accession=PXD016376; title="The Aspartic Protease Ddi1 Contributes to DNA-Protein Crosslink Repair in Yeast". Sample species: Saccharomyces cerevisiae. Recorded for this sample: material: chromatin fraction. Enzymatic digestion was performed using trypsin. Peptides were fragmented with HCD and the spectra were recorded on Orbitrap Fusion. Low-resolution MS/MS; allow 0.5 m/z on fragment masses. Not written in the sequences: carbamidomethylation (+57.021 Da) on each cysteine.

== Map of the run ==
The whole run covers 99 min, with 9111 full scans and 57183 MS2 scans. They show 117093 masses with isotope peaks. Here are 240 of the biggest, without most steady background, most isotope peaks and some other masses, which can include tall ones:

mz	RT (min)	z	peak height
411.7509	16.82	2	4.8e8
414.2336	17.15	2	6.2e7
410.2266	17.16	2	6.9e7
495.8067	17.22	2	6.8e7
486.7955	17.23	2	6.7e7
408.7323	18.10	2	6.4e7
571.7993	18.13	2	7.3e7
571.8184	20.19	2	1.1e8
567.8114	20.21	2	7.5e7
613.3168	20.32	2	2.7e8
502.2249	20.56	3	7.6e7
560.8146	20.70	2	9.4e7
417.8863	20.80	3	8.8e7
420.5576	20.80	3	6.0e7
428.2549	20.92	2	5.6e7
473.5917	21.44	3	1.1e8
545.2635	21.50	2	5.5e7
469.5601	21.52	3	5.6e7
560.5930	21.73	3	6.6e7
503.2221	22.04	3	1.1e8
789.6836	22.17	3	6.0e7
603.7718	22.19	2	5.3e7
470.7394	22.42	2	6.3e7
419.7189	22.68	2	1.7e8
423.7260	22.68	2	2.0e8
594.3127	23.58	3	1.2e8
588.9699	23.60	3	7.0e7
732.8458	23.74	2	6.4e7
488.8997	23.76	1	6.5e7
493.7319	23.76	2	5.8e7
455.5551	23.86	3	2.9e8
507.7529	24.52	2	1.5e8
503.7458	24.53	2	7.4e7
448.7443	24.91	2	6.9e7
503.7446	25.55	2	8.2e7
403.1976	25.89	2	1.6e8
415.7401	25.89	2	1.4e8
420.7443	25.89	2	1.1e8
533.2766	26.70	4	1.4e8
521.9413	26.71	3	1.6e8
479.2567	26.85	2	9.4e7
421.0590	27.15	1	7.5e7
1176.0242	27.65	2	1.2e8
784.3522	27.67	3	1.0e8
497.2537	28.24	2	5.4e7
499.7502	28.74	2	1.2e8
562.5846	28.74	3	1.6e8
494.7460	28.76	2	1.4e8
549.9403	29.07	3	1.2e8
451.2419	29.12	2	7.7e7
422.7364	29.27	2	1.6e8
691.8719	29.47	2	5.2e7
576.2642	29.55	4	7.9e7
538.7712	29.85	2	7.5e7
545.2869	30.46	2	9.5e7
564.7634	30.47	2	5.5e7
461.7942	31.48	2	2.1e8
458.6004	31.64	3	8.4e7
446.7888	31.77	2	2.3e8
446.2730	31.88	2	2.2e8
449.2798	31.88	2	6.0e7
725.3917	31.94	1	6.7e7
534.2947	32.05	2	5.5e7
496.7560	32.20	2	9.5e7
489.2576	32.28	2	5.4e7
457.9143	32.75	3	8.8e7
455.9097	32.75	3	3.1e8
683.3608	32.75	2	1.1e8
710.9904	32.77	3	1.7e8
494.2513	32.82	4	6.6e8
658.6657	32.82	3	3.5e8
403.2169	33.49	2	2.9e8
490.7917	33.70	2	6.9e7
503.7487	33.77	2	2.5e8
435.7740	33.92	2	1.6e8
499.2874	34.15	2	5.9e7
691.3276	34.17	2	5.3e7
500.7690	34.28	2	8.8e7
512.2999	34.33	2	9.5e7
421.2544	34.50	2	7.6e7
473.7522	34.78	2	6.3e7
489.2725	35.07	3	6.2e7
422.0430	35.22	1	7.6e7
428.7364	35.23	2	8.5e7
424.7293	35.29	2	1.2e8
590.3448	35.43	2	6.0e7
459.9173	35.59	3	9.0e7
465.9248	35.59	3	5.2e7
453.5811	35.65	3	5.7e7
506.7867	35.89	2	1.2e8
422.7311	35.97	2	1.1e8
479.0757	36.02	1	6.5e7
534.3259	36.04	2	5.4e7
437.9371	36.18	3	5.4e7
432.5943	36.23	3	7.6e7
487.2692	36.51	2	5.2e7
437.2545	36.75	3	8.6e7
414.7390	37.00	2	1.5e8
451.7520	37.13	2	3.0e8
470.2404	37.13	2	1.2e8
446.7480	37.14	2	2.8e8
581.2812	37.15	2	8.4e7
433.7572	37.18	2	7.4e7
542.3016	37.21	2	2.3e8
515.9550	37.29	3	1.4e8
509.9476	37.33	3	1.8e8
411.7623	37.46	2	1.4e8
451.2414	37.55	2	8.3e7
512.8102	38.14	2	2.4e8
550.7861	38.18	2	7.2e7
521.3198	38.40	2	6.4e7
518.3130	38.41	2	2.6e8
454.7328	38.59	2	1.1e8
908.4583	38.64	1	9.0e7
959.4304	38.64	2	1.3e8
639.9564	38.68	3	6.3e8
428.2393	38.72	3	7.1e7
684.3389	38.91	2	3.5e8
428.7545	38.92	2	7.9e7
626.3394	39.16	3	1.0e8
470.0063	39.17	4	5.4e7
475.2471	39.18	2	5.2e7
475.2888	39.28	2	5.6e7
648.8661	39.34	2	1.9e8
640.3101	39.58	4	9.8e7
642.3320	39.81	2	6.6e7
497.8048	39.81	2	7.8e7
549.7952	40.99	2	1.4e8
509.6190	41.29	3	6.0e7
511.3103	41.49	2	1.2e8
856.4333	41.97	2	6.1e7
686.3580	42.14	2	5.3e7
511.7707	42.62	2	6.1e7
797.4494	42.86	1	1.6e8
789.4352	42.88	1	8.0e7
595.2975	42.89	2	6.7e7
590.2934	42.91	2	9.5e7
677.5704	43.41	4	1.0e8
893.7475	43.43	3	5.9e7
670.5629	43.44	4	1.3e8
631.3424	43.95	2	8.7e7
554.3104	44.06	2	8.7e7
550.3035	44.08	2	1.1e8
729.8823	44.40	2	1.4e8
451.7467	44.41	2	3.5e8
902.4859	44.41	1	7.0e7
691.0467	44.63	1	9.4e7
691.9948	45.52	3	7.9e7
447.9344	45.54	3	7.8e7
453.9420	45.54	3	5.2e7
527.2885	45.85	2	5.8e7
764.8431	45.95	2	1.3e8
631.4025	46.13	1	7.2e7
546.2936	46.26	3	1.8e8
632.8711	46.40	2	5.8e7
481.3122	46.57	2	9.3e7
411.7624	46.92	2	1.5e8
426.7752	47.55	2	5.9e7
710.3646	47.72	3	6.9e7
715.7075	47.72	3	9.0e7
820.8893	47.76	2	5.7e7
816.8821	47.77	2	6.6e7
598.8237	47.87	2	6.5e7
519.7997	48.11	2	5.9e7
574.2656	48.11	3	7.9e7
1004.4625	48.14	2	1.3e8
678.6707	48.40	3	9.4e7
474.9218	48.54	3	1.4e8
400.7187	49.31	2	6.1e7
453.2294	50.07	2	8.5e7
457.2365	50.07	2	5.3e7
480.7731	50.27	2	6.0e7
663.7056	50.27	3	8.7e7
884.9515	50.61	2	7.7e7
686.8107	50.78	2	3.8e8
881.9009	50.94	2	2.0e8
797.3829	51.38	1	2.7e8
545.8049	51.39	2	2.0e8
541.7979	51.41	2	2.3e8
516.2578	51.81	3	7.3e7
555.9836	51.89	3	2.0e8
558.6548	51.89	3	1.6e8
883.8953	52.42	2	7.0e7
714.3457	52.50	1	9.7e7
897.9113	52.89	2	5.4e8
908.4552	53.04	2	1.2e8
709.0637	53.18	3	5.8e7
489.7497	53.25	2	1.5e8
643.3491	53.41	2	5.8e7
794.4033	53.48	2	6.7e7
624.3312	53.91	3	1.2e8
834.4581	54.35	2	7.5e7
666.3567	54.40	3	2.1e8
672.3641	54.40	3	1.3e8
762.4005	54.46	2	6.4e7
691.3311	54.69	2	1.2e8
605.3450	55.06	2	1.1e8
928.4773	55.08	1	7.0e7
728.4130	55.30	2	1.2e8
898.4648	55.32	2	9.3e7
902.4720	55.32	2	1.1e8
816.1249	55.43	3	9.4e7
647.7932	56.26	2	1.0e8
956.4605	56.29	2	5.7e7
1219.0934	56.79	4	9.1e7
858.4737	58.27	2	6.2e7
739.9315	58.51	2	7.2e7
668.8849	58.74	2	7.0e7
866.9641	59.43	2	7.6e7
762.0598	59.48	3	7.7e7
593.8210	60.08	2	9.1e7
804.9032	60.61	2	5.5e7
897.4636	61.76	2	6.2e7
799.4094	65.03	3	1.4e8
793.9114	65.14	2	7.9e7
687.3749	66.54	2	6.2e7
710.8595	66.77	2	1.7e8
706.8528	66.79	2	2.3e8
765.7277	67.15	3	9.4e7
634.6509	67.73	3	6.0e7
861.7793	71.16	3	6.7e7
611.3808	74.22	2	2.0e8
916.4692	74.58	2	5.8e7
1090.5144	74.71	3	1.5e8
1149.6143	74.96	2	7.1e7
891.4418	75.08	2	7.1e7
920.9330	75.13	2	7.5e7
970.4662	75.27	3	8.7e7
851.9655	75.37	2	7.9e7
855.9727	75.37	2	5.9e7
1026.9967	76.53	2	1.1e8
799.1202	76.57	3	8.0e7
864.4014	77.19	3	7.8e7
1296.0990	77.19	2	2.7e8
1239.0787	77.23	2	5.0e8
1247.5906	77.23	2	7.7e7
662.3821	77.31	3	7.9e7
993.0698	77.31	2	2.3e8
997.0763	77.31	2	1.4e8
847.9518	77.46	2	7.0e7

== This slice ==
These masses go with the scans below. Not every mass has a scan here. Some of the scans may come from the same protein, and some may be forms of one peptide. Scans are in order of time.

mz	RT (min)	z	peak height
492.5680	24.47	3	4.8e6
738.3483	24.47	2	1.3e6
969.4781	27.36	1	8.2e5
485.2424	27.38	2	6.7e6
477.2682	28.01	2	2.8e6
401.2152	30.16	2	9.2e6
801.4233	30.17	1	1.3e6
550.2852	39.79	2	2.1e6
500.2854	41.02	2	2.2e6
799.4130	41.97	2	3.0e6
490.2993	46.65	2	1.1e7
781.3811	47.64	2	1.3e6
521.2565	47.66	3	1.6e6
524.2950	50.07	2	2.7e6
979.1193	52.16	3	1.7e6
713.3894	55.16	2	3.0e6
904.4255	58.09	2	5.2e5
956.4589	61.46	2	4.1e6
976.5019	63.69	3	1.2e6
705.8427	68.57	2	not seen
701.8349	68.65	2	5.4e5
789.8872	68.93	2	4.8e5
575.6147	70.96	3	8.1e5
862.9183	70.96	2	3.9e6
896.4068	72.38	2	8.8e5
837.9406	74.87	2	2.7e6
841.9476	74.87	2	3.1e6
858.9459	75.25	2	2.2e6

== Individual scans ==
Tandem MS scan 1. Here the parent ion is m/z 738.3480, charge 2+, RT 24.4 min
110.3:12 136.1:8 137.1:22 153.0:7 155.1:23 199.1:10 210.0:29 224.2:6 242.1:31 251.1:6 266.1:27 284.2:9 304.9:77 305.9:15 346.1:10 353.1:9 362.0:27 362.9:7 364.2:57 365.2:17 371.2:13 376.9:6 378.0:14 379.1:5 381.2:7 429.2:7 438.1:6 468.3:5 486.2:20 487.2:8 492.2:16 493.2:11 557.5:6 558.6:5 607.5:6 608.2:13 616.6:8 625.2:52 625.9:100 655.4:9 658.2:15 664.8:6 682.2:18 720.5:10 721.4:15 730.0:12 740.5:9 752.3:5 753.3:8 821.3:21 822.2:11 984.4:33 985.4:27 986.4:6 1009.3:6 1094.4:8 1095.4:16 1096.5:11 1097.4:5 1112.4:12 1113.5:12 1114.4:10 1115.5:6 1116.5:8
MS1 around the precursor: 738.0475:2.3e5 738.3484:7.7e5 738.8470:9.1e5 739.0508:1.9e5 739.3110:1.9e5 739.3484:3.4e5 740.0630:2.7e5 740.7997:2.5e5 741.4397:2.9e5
Annotated peaks: 155.1 [y1], 242.1 [y2], 371.2 [y3], 486.2 [y4], 658.2 [y6], 821.3 [y7], 984.4 [y8], 1112.4 [y9], 625.2 [y10²⁺], 364.2 [b3], 492.2 [b4], 655.4 [b5], 137.1 [y1-H2O], 224.2 [y2-H2O], 353.1 [y3-H2O], 468.3 [y4-H2O], 1094.4 [y9-H2O], 1095.4 [y9-NH3], 346.1 [b3-H2O], 199.1 [a2], 136.1 [Imm-Y], 365.2 [b3+i], 487.2 [y4+i], 822.2 [y7+i], 1096.5 [y9-NH3+i]
Peptide call: LLHQYYGDDESK[+8.0142] (prob. 99%)
Source protein: Fatty acid synthase subunit beta (FAS1, P07149)

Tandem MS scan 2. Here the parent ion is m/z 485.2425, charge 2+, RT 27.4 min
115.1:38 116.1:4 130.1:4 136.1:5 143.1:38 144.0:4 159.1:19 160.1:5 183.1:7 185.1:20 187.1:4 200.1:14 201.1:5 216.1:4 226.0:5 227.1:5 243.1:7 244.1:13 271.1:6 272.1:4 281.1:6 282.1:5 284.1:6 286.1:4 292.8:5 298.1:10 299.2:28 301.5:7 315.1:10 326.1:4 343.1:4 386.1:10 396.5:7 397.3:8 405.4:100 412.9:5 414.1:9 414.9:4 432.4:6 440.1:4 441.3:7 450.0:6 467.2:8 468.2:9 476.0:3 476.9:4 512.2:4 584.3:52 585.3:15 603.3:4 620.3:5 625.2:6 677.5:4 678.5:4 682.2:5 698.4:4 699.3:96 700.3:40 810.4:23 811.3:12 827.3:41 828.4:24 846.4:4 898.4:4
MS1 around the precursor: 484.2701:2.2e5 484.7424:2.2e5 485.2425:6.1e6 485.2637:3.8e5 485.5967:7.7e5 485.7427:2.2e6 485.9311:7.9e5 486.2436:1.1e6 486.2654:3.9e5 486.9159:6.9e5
Annotated peaks: 185.1 [y1], 299.2 [y2], 584.3 [y4], 699.3 [y5], 827.3 [y6], 414.1 [y6²⁺], 898.4 [y7], 143.1 [b2], 271.1 [b3], 386.1 [b4], 281.1 [y2-H2O], 682.2 [y5-NH3], 810.4 [y6-NH3], 405.4 [y6-H2O²⁺], 115.1 [a2], 243.1 [a3], 467.2 [b5-H2O or y3-H2O], 468.2 [b5-NH3 or y3-NH3], 159.1 [Imm-W], 585.3 [y4+i], 700.3 [y5+i], 811.3 [y6-NH3+i], 828.4 [y6+i]
Peptide call: AAQDVWNR[+10.0083] (prob. 99%)
Source protein: Fatty acid synthase subunit beta (FAS1, P07149)

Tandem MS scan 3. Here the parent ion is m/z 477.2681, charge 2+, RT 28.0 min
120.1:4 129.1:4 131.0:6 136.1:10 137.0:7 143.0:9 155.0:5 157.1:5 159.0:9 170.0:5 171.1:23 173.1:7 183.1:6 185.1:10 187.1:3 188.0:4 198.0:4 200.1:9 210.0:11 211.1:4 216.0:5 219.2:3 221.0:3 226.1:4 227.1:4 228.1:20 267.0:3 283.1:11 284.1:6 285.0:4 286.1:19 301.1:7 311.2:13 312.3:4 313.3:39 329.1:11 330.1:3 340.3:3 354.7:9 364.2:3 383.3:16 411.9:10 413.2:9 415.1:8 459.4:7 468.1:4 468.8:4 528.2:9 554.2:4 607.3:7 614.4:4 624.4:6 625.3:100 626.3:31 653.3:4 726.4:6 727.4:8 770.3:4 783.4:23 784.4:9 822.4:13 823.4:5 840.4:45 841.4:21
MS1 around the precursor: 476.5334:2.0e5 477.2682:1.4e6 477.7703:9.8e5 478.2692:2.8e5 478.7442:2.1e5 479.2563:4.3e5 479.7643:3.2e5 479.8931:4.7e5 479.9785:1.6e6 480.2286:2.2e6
Annotated peaks: 185.1 [y1], 286.1 [y2], 415.1 [y3], 528.2 [y4], 625.3 [y5], 313.3 [y5²⁺], 726.4 [y6], 783.4 [y7], 840.4 [y8], 171.1 [b2], 228.1 [b3], 329.1 [b4], 607.3 [y5-H2O], 354.7 [y6-H2O²⁺], 383.3 [y7-H2O²⁺], 822.4 [y8-H2O], 411.9 [y8-H2O²⁺], 210.0 [b3-H2O], 311.2 [b4-H2O], 143.0 [a2], 200.1 [a3], 301.1 [a4], 626.3 [y5+i], 784.4 [y7+i], 841.4 [y8+i]
Peptide call: LGGTPLETR[+10.0083] (prob. 99%)
Source protein: Mitochondrial genome maintenance protein MGM101 (MGM101, P32787)

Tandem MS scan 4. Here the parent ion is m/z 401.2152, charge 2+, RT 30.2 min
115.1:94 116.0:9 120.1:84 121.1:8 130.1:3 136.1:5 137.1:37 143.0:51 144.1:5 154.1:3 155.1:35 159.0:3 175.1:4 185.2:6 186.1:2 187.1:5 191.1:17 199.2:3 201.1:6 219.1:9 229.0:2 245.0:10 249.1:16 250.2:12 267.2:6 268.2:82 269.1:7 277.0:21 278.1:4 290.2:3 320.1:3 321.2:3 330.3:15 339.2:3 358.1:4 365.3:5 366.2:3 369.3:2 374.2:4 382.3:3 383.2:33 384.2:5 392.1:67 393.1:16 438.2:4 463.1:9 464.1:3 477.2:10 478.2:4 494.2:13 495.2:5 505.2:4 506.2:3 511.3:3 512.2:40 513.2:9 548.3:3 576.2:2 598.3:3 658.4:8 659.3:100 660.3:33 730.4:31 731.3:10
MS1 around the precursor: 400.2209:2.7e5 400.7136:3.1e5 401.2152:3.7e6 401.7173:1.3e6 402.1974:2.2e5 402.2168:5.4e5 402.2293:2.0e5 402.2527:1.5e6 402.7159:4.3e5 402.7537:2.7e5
Annotated peaks: 155.1 [y1], 268.2 [y2], 383.2 [y3], 512.2 [y4], 659.3 [y5], 330.3 [y5²⁺], 730.4 [y6], 143.0 [b2], 290.2 [b3], 137.1 [y1-H2O], 494.2 [y4-H2O], 115.1 [a2], 392.1 [parent-H2O²⁺], 120.1 [Imm-F], 384.2 [y3+i], 513.2 [y4+i], 660.3 [y5+i], 731.3 [y6+i]
Peptide call: AAFEDLK[+8.0142] (prob. 99%)
Source protein: Fatty acid synthase subunit beta (FAS1, P07149)

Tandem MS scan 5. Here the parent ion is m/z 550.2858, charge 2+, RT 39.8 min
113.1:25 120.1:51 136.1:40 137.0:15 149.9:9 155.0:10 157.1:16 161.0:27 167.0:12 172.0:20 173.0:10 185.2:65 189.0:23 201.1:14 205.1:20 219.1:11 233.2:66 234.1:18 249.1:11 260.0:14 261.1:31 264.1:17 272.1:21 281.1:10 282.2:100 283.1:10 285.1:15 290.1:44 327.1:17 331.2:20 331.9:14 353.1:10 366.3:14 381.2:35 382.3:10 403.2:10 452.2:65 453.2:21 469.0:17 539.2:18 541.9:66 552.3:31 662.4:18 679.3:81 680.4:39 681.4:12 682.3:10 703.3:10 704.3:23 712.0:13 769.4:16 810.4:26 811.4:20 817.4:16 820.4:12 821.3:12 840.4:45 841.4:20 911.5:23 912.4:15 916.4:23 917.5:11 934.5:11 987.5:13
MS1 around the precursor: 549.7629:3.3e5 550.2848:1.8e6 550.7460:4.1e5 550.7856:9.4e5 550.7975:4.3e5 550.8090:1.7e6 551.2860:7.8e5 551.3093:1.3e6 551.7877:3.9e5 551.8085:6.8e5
Annotated peaks: 185.2 [y1], 282.2 [y2], 381.2 [y3], 452.2 [y4], 679.3 [y6], 810.4 [y7], 911.5 [y8], 189.0 [b2], 290.1 [b3], 167.0 [y1-H2O], 264.1 [y2-H2O], 662.4 [y6-NH3], 272.1 [b3-H2O], 161.0 [a2], 382.3 [y3+i], 453.2 [y4+i], 680.4 [y6+i], 912.4 [y8+i]
Peptide call: GMTMQVAVPR[+10.0083] (prob. 99%)
Source protein: Fatty acid synthase subunit beta (FAS1, P07149)

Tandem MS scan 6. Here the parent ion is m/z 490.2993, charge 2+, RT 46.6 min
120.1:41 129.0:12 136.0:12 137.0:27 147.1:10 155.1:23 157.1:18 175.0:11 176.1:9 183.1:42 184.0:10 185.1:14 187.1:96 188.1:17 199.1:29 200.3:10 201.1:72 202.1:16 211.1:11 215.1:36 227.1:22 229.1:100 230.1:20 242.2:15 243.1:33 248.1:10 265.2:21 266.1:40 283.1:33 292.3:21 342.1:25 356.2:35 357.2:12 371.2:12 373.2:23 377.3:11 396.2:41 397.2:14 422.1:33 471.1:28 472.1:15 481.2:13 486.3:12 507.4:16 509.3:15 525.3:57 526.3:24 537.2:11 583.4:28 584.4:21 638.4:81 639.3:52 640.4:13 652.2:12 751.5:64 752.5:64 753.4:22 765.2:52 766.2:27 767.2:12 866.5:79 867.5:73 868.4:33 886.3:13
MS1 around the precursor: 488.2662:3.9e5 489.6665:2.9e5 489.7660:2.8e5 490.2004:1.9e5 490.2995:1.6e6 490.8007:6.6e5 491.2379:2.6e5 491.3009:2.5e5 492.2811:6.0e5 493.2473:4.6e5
Annotated peaks: 155.1 [y1], 283.1 [y2], 396.2 [y3], 525.3 [y4], 638.4 [y5], 751.5 [y6], 866.5 [y7], 229.1 [b2], 342.1 [b3], 137.0 [y1-H2O], 265.2 [y2-H2O], 211.1 [b2-H2O], 201.1 [a2], 481.2 [parent-H2O²⁺], 397.2 [y3+i], 526.3 [y4+i]
Peptide call: IDIIELQK[+8.0142] (prob. 99%)
Source protein: Fatty acid synthase subunit beta (FAS1, P07149)

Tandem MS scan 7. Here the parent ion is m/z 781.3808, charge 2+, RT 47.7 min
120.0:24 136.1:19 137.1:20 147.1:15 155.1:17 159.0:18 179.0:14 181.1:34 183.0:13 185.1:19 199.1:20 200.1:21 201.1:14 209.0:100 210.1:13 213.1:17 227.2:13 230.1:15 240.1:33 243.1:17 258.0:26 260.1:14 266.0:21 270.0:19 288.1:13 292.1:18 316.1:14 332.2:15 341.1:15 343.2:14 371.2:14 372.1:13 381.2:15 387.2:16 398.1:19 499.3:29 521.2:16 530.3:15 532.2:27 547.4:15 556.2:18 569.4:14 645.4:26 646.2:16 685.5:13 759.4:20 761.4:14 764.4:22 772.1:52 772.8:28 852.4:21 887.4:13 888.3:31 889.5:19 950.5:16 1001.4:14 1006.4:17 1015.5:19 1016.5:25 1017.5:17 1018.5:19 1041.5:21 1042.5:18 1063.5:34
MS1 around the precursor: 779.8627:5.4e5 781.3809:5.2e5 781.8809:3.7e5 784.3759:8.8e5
Annotated peaks: 155.1 [y1], 270.0 [y2], 398.1 [y3], 499.3 [y4], 759.4 [y6], 1006.4 [y8], 209.0 [b2], 556.2 [b5], 950.5 [b8], 1063.5 [b9], 137.1 [y1-H2O], 381.2 [y3-NH3], 181.1 [a2], 772.1 [parent-H2O²⁺], 120.0 [Imm-F]
Peptide call: HASFLCSFITQDK[+8.0142] (prob. 99%)
Source protein: Fatty acid synthase subunit beta (FAS1, P07149)

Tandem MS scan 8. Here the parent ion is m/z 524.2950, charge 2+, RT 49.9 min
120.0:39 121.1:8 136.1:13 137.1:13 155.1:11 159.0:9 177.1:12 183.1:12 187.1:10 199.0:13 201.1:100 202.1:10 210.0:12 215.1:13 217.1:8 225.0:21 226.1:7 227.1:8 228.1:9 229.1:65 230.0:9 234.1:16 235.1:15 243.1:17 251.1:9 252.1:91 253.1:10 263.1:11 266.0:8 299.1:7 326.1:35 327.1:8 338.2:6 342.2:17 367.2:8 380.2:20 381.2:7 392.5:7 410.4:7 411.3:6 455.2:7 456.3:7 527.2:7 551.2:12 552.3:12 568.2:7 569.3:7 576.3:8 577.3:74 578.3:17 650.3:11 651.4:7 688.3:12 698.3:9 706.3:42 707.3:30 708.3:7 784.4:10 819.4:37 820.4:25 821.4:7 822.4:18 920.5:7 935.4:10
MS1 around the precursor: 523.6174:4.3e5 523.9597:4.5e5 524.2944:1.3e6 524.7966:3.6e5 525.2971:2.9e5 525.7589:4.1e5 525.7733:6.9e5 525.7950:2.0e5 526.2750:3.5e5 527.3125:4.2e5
Annotated peaks: 155.1 [y1], 252.1 [y2], 367.2 [y3], 577.3 [y5], 706.3 [y6], 819.4 [y7], 410.4 [y7²⁺], 229.1 [b2], 342.2 [b3], 568.2 [b5], 137.1 [y1-H2O], 234.1 [y2-H2O], 688.3 [y6-H2O], 201.1 [a2], 578.3 [y5+i], 820.4 [y7+i]
Peptide call: DLIEPLDPK[+8.0142] (prob. 99%)
Source protein: Mitochondrial genome maintenance protein MGM101 (MGM101, P32787)

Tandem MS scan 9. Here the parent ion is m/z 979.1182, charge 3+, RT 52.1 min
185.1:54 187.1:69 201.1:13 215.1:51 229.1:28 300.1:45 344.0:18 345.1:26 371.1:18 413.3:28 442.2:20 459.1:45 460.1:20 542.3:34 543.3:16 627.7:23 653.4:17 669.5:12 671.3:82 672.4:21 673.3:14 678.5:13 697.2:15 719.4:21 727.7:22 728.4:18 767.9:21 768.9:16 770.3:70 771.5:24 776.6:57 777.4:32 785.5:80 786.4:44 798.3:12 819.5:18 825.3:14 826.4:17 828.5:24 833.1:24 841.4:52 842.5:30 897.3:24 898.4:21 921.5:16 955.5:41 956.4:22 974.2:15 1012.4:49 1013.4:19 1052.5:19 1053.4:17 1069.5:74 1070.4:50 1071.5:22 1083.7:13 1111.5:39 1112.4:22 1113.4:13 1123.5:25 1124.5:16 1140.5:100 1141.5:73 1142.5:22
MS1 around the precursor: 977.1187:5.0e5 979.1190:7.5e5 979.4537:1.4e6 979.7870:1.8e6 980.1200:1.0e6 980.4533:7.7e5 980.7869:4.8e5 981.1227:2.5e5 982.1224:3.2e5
Annotated peaks: 185.1 [y1], 300.1 [y2], 413.3 [y3], 542.3 [y4], 671.3 [y5], 770.3 [y6], 841.4 [y7], 955.5 [y8], 1069.5 [y9], 1140.5 [y10], 215.1 [b2], 697.2 [b6], 826.4 [b7], 897.3 [b8], 1012.4 [b9], 1111.5 [b10], 727.7 [b13²⁺], 785.5 [b14²⁺], 1083.7 [b20²⁺], 1052.5 [y9-NH3], 1123.5 [y10-NH3], 187.1 [a2], 543.3 [y4+i], 672.4 [y5+i], 771.5 [y6+i], 842.5 [y7+i], 956.4 [y8+i], 1013.4 [b9+i], 1070.4 [y9+i], 1112.4 [b10+i], 1124.5 [y10-NH3+i], 1141.5 [y10+i]
Peptide call: TLTDEHEADVNNDDIIANNAVEEIDR[+10.0083] (prob. 99%)
Source protein: Protein ERP2 (ERP2, P39704)

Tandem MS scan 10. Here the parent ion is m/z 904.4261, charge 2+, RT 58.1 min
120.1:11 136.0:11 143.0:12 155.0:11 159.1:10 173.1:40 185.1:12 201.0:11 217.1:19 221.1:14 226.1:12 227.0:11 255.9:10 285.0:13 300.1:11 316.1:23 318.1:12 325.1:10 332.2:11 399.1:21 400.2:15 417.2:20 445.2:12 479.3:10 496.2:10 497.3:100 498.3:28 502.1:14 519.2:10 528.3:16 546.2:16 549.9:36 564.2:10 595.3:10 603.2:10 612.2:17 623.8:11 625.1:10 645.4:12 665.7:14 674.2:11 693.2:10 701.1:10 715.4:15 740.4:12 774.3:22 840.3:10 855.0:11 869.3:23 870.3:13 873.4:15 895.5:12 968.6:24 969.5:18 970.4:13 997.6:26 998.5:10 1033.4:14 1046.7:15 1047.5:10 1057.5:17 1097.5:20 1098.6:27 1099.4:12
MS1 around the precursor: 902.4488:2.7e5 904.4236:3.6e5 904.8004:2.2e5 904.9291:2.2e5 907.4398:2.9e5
Annotated peaks: 155.0 [y1], 400.2 [y4], 497.3 [y5], 612.2 [y6], 740.4 [y7], 869.3 [y8], 968.6 [y9], 1097.5 [y10], 201.0 [b2], 316.1 [b3], 417.2 [b4], 564.2 [b5], 840.3 [b7], 479.3 [y5-H2O], 595.3 [y6-NH3], 399.1 [b4-H2O], 546.2 [b5-H2O], 173.1 [a2], 895.5 [parent-H2O²⁺], 120.1 [Imm-F], 498.3 [y5+i], 870.3 [y8+i], 969.5 [y9+i]
Peptide call: SLDTFFEVEQDPGSTK[+8.0142] (prob. 99%)
Source protein: Protein SLY1 (SLY1, P22213)

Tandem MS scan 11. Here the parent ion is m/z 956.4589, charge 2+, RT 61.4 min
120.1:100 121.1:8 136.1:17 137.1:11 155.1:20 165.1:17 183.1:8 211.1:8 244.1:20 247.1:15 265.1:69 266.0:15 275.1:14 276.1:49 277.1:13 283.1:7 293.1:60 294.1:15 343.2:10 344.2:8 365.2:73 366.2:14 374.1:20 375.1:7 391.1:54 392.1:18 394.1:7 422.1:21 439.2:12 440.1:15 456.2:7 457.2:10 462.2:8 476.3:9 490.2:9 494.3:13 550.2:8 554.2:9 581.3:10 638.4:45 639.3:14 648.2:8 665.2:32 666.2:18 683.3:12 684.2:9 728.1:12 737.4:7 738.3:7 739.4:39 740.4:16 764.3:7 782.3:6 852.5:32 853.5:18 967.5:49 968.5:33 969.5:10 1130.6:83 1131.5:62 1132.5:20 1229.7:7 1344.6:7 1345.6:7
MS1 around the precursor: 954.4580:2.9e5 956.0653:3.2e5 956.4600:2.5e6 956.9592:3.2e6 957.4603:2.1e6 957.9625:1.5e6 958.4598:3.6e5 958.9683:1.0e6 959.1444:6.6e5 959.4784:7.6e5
Annotated peaks: 155.1 [y1], 365.2 [y3], 494.3 [y4], 581.3 [y5], 638.4 [y6], 739.4 [y7], 852.5 [y8], 967.5 [y9], 1130.6 [y10], 1229.7 [y11], 1344.6 [y12], 293.1 [b2], 440.1 [b3], 683.3 [b5], 782.3 [b6], 476.3 [y4-H2O], 275.1 [b2-H2O], 422.1 [b3-H2O], 550.2 [b4-H2O], 665.2 [b5-H2O], 764.3 [b6-H2O], 265.1 [a2], 120.1 [Imm-F], 136.1 [Imm-Y], 366.2 [y3+i], 639.3 [y6+i], 740.4 [y7+i], 853.5 [y8+i], 968.5 [y9+i], 1131.5 [y10+i], 1345.6 [y12+i]
Peptide call: EYFQDVYDLTGSEPIK[+8.0142] (prob. 99%)
Source protein: Fatty acid synthase subunit beta (FAS1, P07149)

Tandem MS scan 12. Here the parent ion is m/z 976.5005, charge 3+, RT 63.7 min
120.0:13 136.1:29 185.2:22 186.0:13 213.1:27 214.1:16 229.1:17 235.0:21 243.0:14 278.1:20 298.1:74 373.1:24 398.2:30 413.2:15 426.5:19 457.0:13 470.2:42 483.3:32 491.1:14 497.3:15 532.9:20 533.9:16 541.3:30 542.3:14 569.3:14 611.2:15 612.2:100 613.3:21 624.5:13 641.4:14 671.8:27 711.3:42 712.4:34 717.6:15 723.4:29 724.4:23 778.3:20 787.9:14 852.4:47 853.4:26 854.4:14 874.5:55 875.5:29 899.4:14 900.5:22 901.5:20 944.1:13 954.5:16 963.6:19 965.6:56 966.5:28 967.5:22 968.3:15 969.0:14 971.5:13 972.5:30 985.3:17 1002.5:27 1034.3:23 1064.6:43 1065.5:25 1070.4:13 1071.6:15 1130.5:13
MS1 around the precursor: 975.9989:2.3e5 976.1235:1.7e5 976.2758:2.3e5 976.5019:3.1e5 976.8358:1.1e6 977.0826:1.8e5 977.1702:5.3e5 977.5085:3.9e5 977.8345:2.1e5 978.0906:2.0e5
Annotated peaks: 185.2 [y1], 298.1 [y2], 413.2 [y3], 470.2 [y4], 541.3 [y5], 612.2 [y6], 711.3 [y7], 874.5 [y8], 1002.5 [y9], 1130.5 [y10], 723.4 [b6], 852.4 [b7], 965.6 [b8], 483.3 [b8²⁺], 1064.6 [b9], 532.9 [b9²⁺], 778.3 [b13²⁺], 899.4 [b15²⁺], 963.6 [b16²⁺], 954.5 [b16-H2O²⁺], 136.1 [Imm-Y], 542.3 [y5+i], 613.3 [y6+i], 853.4 [b7+i], 966.5 [b8+i], 1065.5 [b9+i]
Peptide call: R[+10.0083]TGWLVEIVNYNVENQQYVAAGDLR[+10.0083] (prob. 99%)
Source protein: Fatty acid synthase subunit beta (FAS1, P07149)

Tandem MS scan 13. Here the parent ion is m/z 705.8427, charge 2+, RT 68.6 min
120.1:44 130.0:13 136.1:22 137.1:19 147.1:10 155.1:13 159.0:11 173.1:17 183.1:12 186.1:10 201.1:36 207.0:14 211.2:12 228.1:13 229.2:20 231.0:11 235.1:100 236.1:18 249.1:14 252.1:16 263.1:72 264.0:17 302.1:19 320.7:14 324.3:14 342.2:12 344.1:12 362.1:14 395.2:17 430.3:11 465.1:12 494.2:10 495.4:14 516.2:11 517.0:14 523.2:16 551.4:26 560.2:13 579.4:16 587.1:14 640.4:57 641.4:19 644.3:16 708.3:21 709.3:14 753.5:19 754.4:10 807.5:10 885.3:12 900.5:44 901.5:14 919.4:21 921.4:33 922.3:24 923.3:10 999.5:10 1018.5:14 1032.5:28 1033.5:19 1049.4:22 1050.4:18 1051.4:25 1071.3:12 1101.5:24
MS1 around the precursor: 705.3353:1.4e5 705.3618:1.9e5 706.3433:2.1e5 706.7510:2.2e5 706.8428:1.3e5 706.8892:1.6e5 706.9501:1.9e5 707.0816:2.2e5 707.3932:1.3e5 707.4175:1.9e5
Annotated peaks: 155.1 [y1], 302.1 [y2], 465.1 [y3], 579.4 [y4], 708.3 [y5], 807.5 [y6], 921.4 [y7], 1049.4 [y8], 263.1 [b2], 362.1 [b3], 1032.5 [y8-NH3], 344.1 [b3-H2O], 235.1 [a2], 120.1 [Imm-F], 136.1 [Imm-Y], 922.3 [y7+i], 1033.5 [y8-NH3+i], 1050.4 [y8+i]
Peptide call: DFVQNVENYFK[+8.0142] (prob. 99%)
Source protein: Protein SLY1 (SLY1, P22213)

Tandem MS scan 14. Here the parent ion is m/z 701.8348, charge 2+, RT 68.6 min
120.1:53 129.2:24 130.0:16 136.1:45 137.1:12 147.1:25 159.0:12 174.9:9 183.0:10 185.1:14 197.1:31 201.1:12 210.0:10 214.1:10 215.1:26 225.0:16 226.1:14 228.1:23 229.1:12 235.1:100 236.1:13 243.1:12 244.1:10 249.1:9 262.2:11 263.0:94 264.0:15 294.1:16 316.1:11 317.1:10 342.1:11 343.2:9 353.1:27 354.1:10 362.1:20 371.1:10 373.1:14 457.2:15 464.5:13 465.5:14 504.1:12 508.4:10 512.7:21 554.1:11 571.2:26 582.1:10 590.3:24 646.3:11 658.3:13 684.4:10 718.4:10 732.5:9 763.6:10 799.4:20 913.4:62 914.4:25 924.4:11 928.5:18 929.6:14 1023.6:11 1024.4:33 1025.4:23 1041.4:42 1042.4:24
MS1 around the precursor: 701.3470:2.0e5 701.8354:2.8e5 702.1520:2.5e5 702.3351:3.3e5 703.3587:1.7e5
Relative to scan 13, this peptide measures about 8.02 Da lighter. The peaks in common include scan 13's b2 and b3. Shifted by that mass: that scan's y1 to 147.1, y2 to 294.1, y4 to 571.2, y6 to 799.4, y7 to 913.4.
Annotated peaks: 147.1 [y1], 294.1 [y2], 571.2 [y4], 799.4 [y6], 913.4 [y7], 1041.4 [y8], 263.0 [b2], 362.1 [b3], 129.2 [y1-H2O], 1024.4 [y8-NH3], 928.5 [b8-H2O], 235.1 [a2], 457.2 [y3 or y7²⁺], 120.1 [Imm-F], 136.1 [Imm-Y], 914.4 [y7+i], 929.6 [b8-H2O+i], 1025.4 [y8-NH3+i], 1042.4 [y8+i]
Peptide call: DFVQNVENYFK (prob. 99%)
Source protein: Protein SLY1 (SLY1, P22213)

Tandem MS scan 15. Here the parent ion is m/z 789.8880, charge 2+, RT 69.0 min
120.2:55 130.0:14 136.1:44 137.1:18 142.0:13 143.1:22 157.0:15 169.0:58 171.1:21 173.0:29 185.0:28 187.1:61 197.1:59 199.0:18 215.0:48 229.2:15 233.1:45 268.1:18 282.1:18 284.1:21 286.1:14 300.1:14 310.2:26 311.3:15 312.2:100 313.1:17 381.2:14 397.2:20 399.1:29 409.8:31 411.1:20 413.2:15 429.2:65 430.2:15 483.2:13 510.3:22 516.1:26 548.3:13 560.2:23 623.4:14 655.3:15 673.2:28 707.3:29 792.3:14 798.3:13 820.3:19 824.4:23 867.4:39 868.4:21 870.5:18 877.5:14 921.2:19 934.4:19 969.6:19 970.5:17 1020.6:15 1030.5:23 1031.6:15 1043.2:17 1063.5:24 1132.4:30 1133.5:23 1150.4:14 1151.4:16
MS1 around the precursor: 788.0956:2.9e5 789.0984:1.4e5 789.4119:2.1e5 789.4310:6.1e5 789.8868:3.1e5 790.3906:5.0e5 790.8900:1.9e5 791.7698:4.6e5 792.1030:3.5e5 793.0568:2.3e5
Annotated peaks: 233.1 [y2], 429.2 [y4], 516.1 [y5], 282.1 [b3], 381.2 [b4], 510.3 [b5], 673.2 [b6], 820.3 [b7], 877.5 [b8], 934.4 [b9], 1063.5 [b10], 1150.4 [b11], 215.0 [y2-H2O], 655.3 [b6-H2O], 1132.4 [b11-H2O], 120.2 [Imm-F], 136.1 [Imm-Y], 430.2 [y4+i], 1133.5 [b11-H2O+i]
Peptide call: IPAVEYFGGESPVDV (prob. 99%)
Source protein: Fatty acid synthase subunit beta (FAS1, P07149)

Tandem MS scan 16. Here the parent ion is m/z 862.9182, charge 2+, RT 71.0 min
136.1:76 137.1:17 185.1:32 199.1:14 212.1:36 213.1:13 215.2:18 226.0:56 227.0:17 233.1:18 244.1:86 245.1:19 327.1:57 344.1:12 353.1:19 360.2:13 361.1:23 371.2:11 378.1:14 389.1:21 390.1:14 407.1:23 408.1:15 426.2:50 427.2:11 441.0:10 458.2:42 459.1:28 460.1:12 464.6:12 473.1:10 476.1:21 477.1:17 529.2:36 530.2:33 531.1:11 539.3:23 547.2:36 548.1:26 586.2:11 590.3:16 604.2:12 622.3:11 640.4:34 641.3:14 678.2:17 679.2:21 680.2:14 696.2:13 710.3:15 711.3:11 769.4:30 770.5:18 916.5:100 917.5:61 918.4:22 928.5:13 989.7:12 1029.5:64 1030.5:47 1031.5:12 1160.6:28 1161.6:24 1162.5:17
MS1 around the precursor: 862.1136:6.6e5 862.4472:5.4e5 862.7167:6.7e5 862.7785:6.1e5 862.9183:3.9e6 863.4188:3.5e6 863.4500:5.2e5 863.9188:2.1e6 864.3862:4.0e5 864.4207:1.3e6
Annotated peaks: 212.1 [y2], 327.1 [y3], 426.2 [y4], 539.3 [y5], 640.4 [y6], 769.4 [y7], 916.5 [y8], 1029.5 [y9], 1160.6 [y10], 244.1 [b2], 407.1 [b3], 696.2 [b6], 622.3 [y6-H2O], 226.0 [b2-H2O], 389.1 [b3-H2O], 476.1 [b4-H2O], 547.2 [b5-H2O], 678.2 [b6-H2O], 679.2 [b6-NH3], 136.1 [Imm-Y], 427.2 [y4+i], 641.3 [y6+i], 770.5 [y7+i], 917.5 [y8+i], 1030.5 [y9+i], 1161.6 [y10+i]
Peptide call: ENYSAMIFETIVDGK[+8.0142] (prob. 99%)
Source protein: Fatty acid synthase subunit beta (FAS1, P07149)

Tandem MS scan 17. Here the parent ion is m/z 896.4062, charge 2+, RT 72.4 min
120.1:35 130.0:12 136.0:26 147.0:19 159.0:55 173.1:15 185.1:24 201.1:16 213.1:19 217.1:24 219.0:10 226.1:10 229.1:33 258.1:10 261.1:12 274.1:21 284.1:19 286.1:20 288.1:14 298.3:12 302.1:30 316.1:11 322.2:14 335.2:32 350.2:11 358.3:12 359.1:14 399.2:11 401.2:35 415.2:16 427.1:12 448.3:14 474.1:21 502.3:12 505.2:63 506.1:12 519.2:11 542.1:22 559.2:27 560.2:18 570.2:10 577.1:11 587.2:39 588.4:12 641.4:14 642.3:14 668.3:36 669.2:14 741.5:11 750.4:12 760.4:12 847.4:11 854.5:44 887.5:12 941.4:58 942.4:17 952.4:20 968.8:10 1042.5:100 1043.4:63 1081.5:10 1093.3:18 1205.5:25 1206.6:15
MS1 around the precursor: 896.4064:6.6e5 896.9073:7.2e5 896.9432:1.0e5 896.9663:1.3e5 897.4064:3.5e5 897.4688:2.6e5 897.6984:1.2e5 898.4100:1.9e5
Annotated peaks: 147.0 [y1], 335.2 [y3], 448.3 [y4], 505.2 [y5], 668.3 [y6], 854.5 [y7], 941.4 [y8], 1042.5 [y9], 1205.5 [y10], 173.1 [b2], 286.1 [b3], 401.2 [b4], 587.2 [b5], 750.4 [b6], 261.1 [y2-NH3], 258.1 [a3], 559.2 [a5], 887.5 [parent-H2O²⁺], 136.0 [Imm-Y], 159.0 [Imm-W], 506.1 [y5+i], 669.2 [y6+i], 942.4 [y8+i], 1043.4 [y9+i], 1206.6 [y10+i]
Peptide call: GDIDWYTSWYGLGMK (prob. 99%)
Source protein: Mitochondrial genome maintenance protein MGM101 (MGM101, P32787)

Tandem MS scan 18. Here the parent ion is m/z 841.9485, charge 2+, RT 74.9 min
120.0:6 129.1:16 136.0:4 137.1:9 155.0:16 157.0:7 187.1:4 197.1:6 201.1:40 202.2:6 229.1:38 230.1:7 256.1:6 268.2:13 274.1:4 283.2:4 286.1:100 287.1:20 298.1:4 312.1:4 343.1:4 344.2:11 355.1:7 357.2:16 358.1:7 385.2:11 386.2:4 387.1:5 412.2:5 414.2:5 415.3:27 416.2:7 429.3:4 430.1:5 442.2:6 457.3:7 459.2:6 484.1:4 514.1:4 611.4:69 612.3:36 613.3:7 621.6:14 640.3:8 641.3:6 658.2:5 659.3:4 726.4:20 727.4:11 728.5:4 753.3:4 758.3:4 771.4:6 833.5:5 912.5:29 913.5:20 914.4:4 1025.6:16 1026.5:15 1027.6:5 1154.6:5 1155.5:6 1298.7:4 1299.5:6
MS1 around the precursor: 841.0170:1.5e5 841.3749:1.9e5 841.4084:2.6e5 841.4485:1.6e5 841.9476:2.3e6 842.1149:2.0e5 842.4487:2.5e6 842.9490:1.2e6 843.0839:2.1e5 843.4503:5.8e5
Annotated peaks: 155.0 [y1], 268.2 [y2], 415.3 [y3], 611.4 [y5], 726.4 [y6], 912.5 [y7], 1025.6 [y8], 1154.6 [y9], 621.6 [y10²⁺], 1298.7 [y11], 229.1 [b2], 286.1 [b3], 385.2 [b4], 442.2 [b5], 658.2 [b7], 771.4 [b8], 137.1 [y1-H2O], 640.3 [b7-H2O], 753.3 [b8-H2O], 201.1 [a2], 357.2 [a4], 414.2 [a5], 120.0 [Imm-F], 416.2 [y3+i], 612.3 [y5+i], 727.4 [y6+i], 913.5 [y7+i]
Peptide call: DLGVGSELWDPVFIK[+8.0142] (prob. 99%)
Source protein: Mitochondrial genome maintenance protein MGM101 (MGM101, P32787)

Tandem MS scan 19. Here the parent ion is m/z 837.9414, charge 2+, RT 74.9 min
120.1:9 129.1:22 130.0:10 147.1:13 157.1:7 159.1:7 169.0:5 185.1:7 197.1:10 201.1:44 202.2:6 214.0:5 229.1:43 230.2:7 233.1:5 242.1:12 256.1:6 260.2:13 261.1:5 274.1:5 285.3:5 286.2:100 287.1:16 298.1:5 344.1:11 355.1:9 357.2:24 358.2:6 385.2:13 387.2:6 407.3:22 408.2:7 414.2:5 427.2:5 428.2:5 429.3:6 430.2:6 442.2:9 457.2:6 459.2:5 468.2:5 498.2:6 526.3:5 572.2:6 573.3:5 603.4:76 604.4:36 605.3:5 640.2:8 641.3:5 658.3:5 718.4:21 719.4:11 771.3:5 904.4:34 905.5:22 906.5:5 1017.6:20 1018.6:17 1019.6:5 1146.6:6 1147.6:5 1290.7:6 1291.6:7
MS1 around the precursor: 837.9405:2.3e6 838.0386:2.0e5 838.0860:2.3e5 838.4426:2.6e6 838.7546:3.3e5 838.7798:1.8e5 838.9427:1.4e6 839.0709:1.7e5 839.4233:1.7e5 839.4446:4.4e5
Compared with scan 18, this peptide measures about 8.01 Da lighter. Recurring here: that scan's b2, b3, b4, b5, b7 and b8. Shifted by that mass: scan 18's y1 to 147.1, y2 to 260.2, y3 to 407.3, y5 to 603.4, y6 to 718.4.
Annotated peaks: 147.1 [y1], 260.2 [y2], 407.3 [y3], 603.4 [y5], 718.4 [y6], 904.4 [y7], 1017.6 [y8], 1146.6 [y9], 1290.7 [y11], 229.1 [b2], 286.2 [b3], 385.2 [b4], 442.2 [b5], 658.3 [b7], 771.3 [b8], 129.1 [y1-H2O], 242.1 [y2-H2O], 640.2 [b7-H2O], 201.1 [a2], 357.2 [a4], 414.2 [a5], 120.1 [Imm-F], 159.1 [Imm-W], 408.2 [y3+i], 604.4 [y5+i], 719.4 [y6+i], 905.5 [y7+i], 1147.6 [y9+i]
Peptide call: DLGVGSELWDPVFIK (prob. 99%)
Source protein: Mitochondrial genome maintenance protein MGM101 (MGM101, P32787)

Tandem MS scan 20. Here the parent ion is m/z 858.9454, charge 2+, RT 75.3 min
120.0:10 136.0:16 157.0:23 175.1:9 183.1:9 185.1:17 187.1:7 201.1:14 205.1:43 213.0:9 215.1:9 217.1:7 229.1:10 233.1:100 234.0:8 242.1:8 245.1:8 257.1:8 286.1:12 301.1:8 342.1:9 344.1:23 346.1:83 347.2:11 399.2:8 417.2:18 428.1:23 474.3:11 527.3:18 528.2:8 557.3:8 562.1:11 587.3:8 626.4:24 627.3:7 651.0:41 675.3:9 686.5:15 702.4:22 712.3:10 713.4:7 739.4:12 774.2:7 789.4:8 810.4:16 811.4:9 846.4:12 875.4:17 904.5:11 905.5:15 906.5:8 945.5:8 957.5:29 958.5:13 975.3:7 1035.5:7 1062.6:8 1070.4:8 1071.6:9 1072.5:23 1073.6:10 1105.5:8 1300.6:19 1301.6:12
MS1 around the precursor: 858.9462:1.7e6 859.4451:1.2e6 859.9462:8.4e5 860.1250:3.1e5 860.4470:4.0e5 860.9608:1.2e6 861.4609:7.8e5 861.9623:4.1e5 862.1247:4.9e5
Annotated peaks: 185.1 [y1], 428.1 [y3], 527.3 [y4], 626.4 [y5], 739.4 [y6], 810.4 [y7], 957.5 [y8], 1072.5 [y9], 1300.6 [y11], 651.0 [y11²⁺], 686.5 [y12²⁺], 233.1 [b2], 346.1 [b3], 417.2 [b4], 215.1 [b2-H2O], 399.2 [b4-H2O], 205.1 [a2], 120.0 [Imm-F], 528.2 [y4+i], 811.4 [y7+i], 958.5 [y8+i], 1073.6 [y9+i], 1301.6 [y11+i]
Peptide call: TMLAPMDFAIVVGWR[+10.0083] (prob. 99%)
Source protein: Fatty acid synthase subunit beta (FAS1, P07149)

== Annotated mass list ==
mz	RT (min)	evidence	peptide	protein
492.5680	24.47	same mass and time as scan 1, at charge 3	LLHQYYGDDESK[+8.0142]	FAS1
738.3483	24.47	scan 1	LLHQYYGDDESK[+8.0142]	FAS1
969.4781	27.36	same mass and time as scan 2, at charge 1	AAQDVWNR[+10.0083]	FAS1
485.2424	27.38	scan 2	AAQDVWNR[+10.0083]	FAS1
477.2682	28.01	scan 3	LGGTPLETR[+10.0083]	MGM101
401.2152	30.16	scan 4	AAFEDLK[+8.0142]	FAS1
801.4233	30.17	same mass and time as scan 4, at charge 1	AAFEDLK[+8.0142]	FAS1
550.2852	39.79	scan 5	GMTMQVAVPR[+10.0083]	FAS1
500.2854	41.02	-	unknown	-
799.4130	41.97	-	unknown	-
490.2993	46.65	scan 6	IDIIELQK[+8.0142]	FAS1
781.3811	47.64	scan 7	HASFLCSFITQDK[+8.0142]	FAS1
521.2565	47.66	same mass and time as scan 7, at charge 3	HASFLCSFITQDK[+8.0142]	FAS1
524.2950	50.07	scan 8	DLIEPLDPK[+8.0142]	MGM101
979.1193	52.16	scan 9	TLTDEHEADVNNDDIIANNAVEEIDR[+10.0083]	ERP2
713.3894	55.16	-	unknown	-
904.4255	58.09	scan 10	SLDTFFEVEQDPGSTK[+8.0142]	SLY1
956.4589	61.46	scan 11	EYFQDVYDLTGSEPIK[+8.0142]	FAS1
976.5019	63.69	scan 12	R[+10.0083]TGWLVEIVNYNVENQQYVAAGDLR[+10.0083]	FAS1
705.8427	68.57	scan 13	DFVQNVENYFK[+8.0142]	SLY1
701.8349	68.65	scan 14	DFVQNVENYFK	SLY1
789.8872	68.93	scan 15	IPAVEYFGGESPVDV	FAS1
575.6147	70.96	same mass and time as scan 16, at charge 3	ENYSAMIFETIVDGK[+8.0142]	FAS1
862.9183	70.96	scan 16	ENYSAMIFETIVDGK[+8.0142]	FAS1
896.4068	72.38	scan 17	GDIDWYTSWYGLGMK	MGM101
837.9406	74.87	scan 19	DLGVGSELWDPVFIK	MGM101
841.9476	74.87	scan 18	DLGVGSELWDPVFIK[+8.0142]	MGM101
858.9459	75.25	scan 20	TMLAPMDFAIVVGWR[+10.0083]	FAS1

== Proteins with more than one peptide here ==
- Scans 1, 2, 4, 5, 6, 7, 11, 12, 15, 16 and 20: 11 peptides of Fatty acid synthase subunit beta (FAS1, P07149). These scans cover residues 1085-1111, 1151-1163, 1318-1332, 1686-1693, 1731-1745, 1787-1793, 1835-1844, 1881-1905, 1922-1929 and 2024-2039 of its 2051 residues.
- Scans 3, 8, 17, 18 and 19: 4 peptides of Mitochondrial genome maintenance protein MGM101 (MGM101, P32787). These scans cover residues 73-81, 97-111, 120-128 and 219-233 of its 269 residues.
- Scans 10, 13 and 14: 2 peptides of Protein SLY1 (SLY1, P22213). These scans cover residues 415-430 and 468-478 of its 666 residues.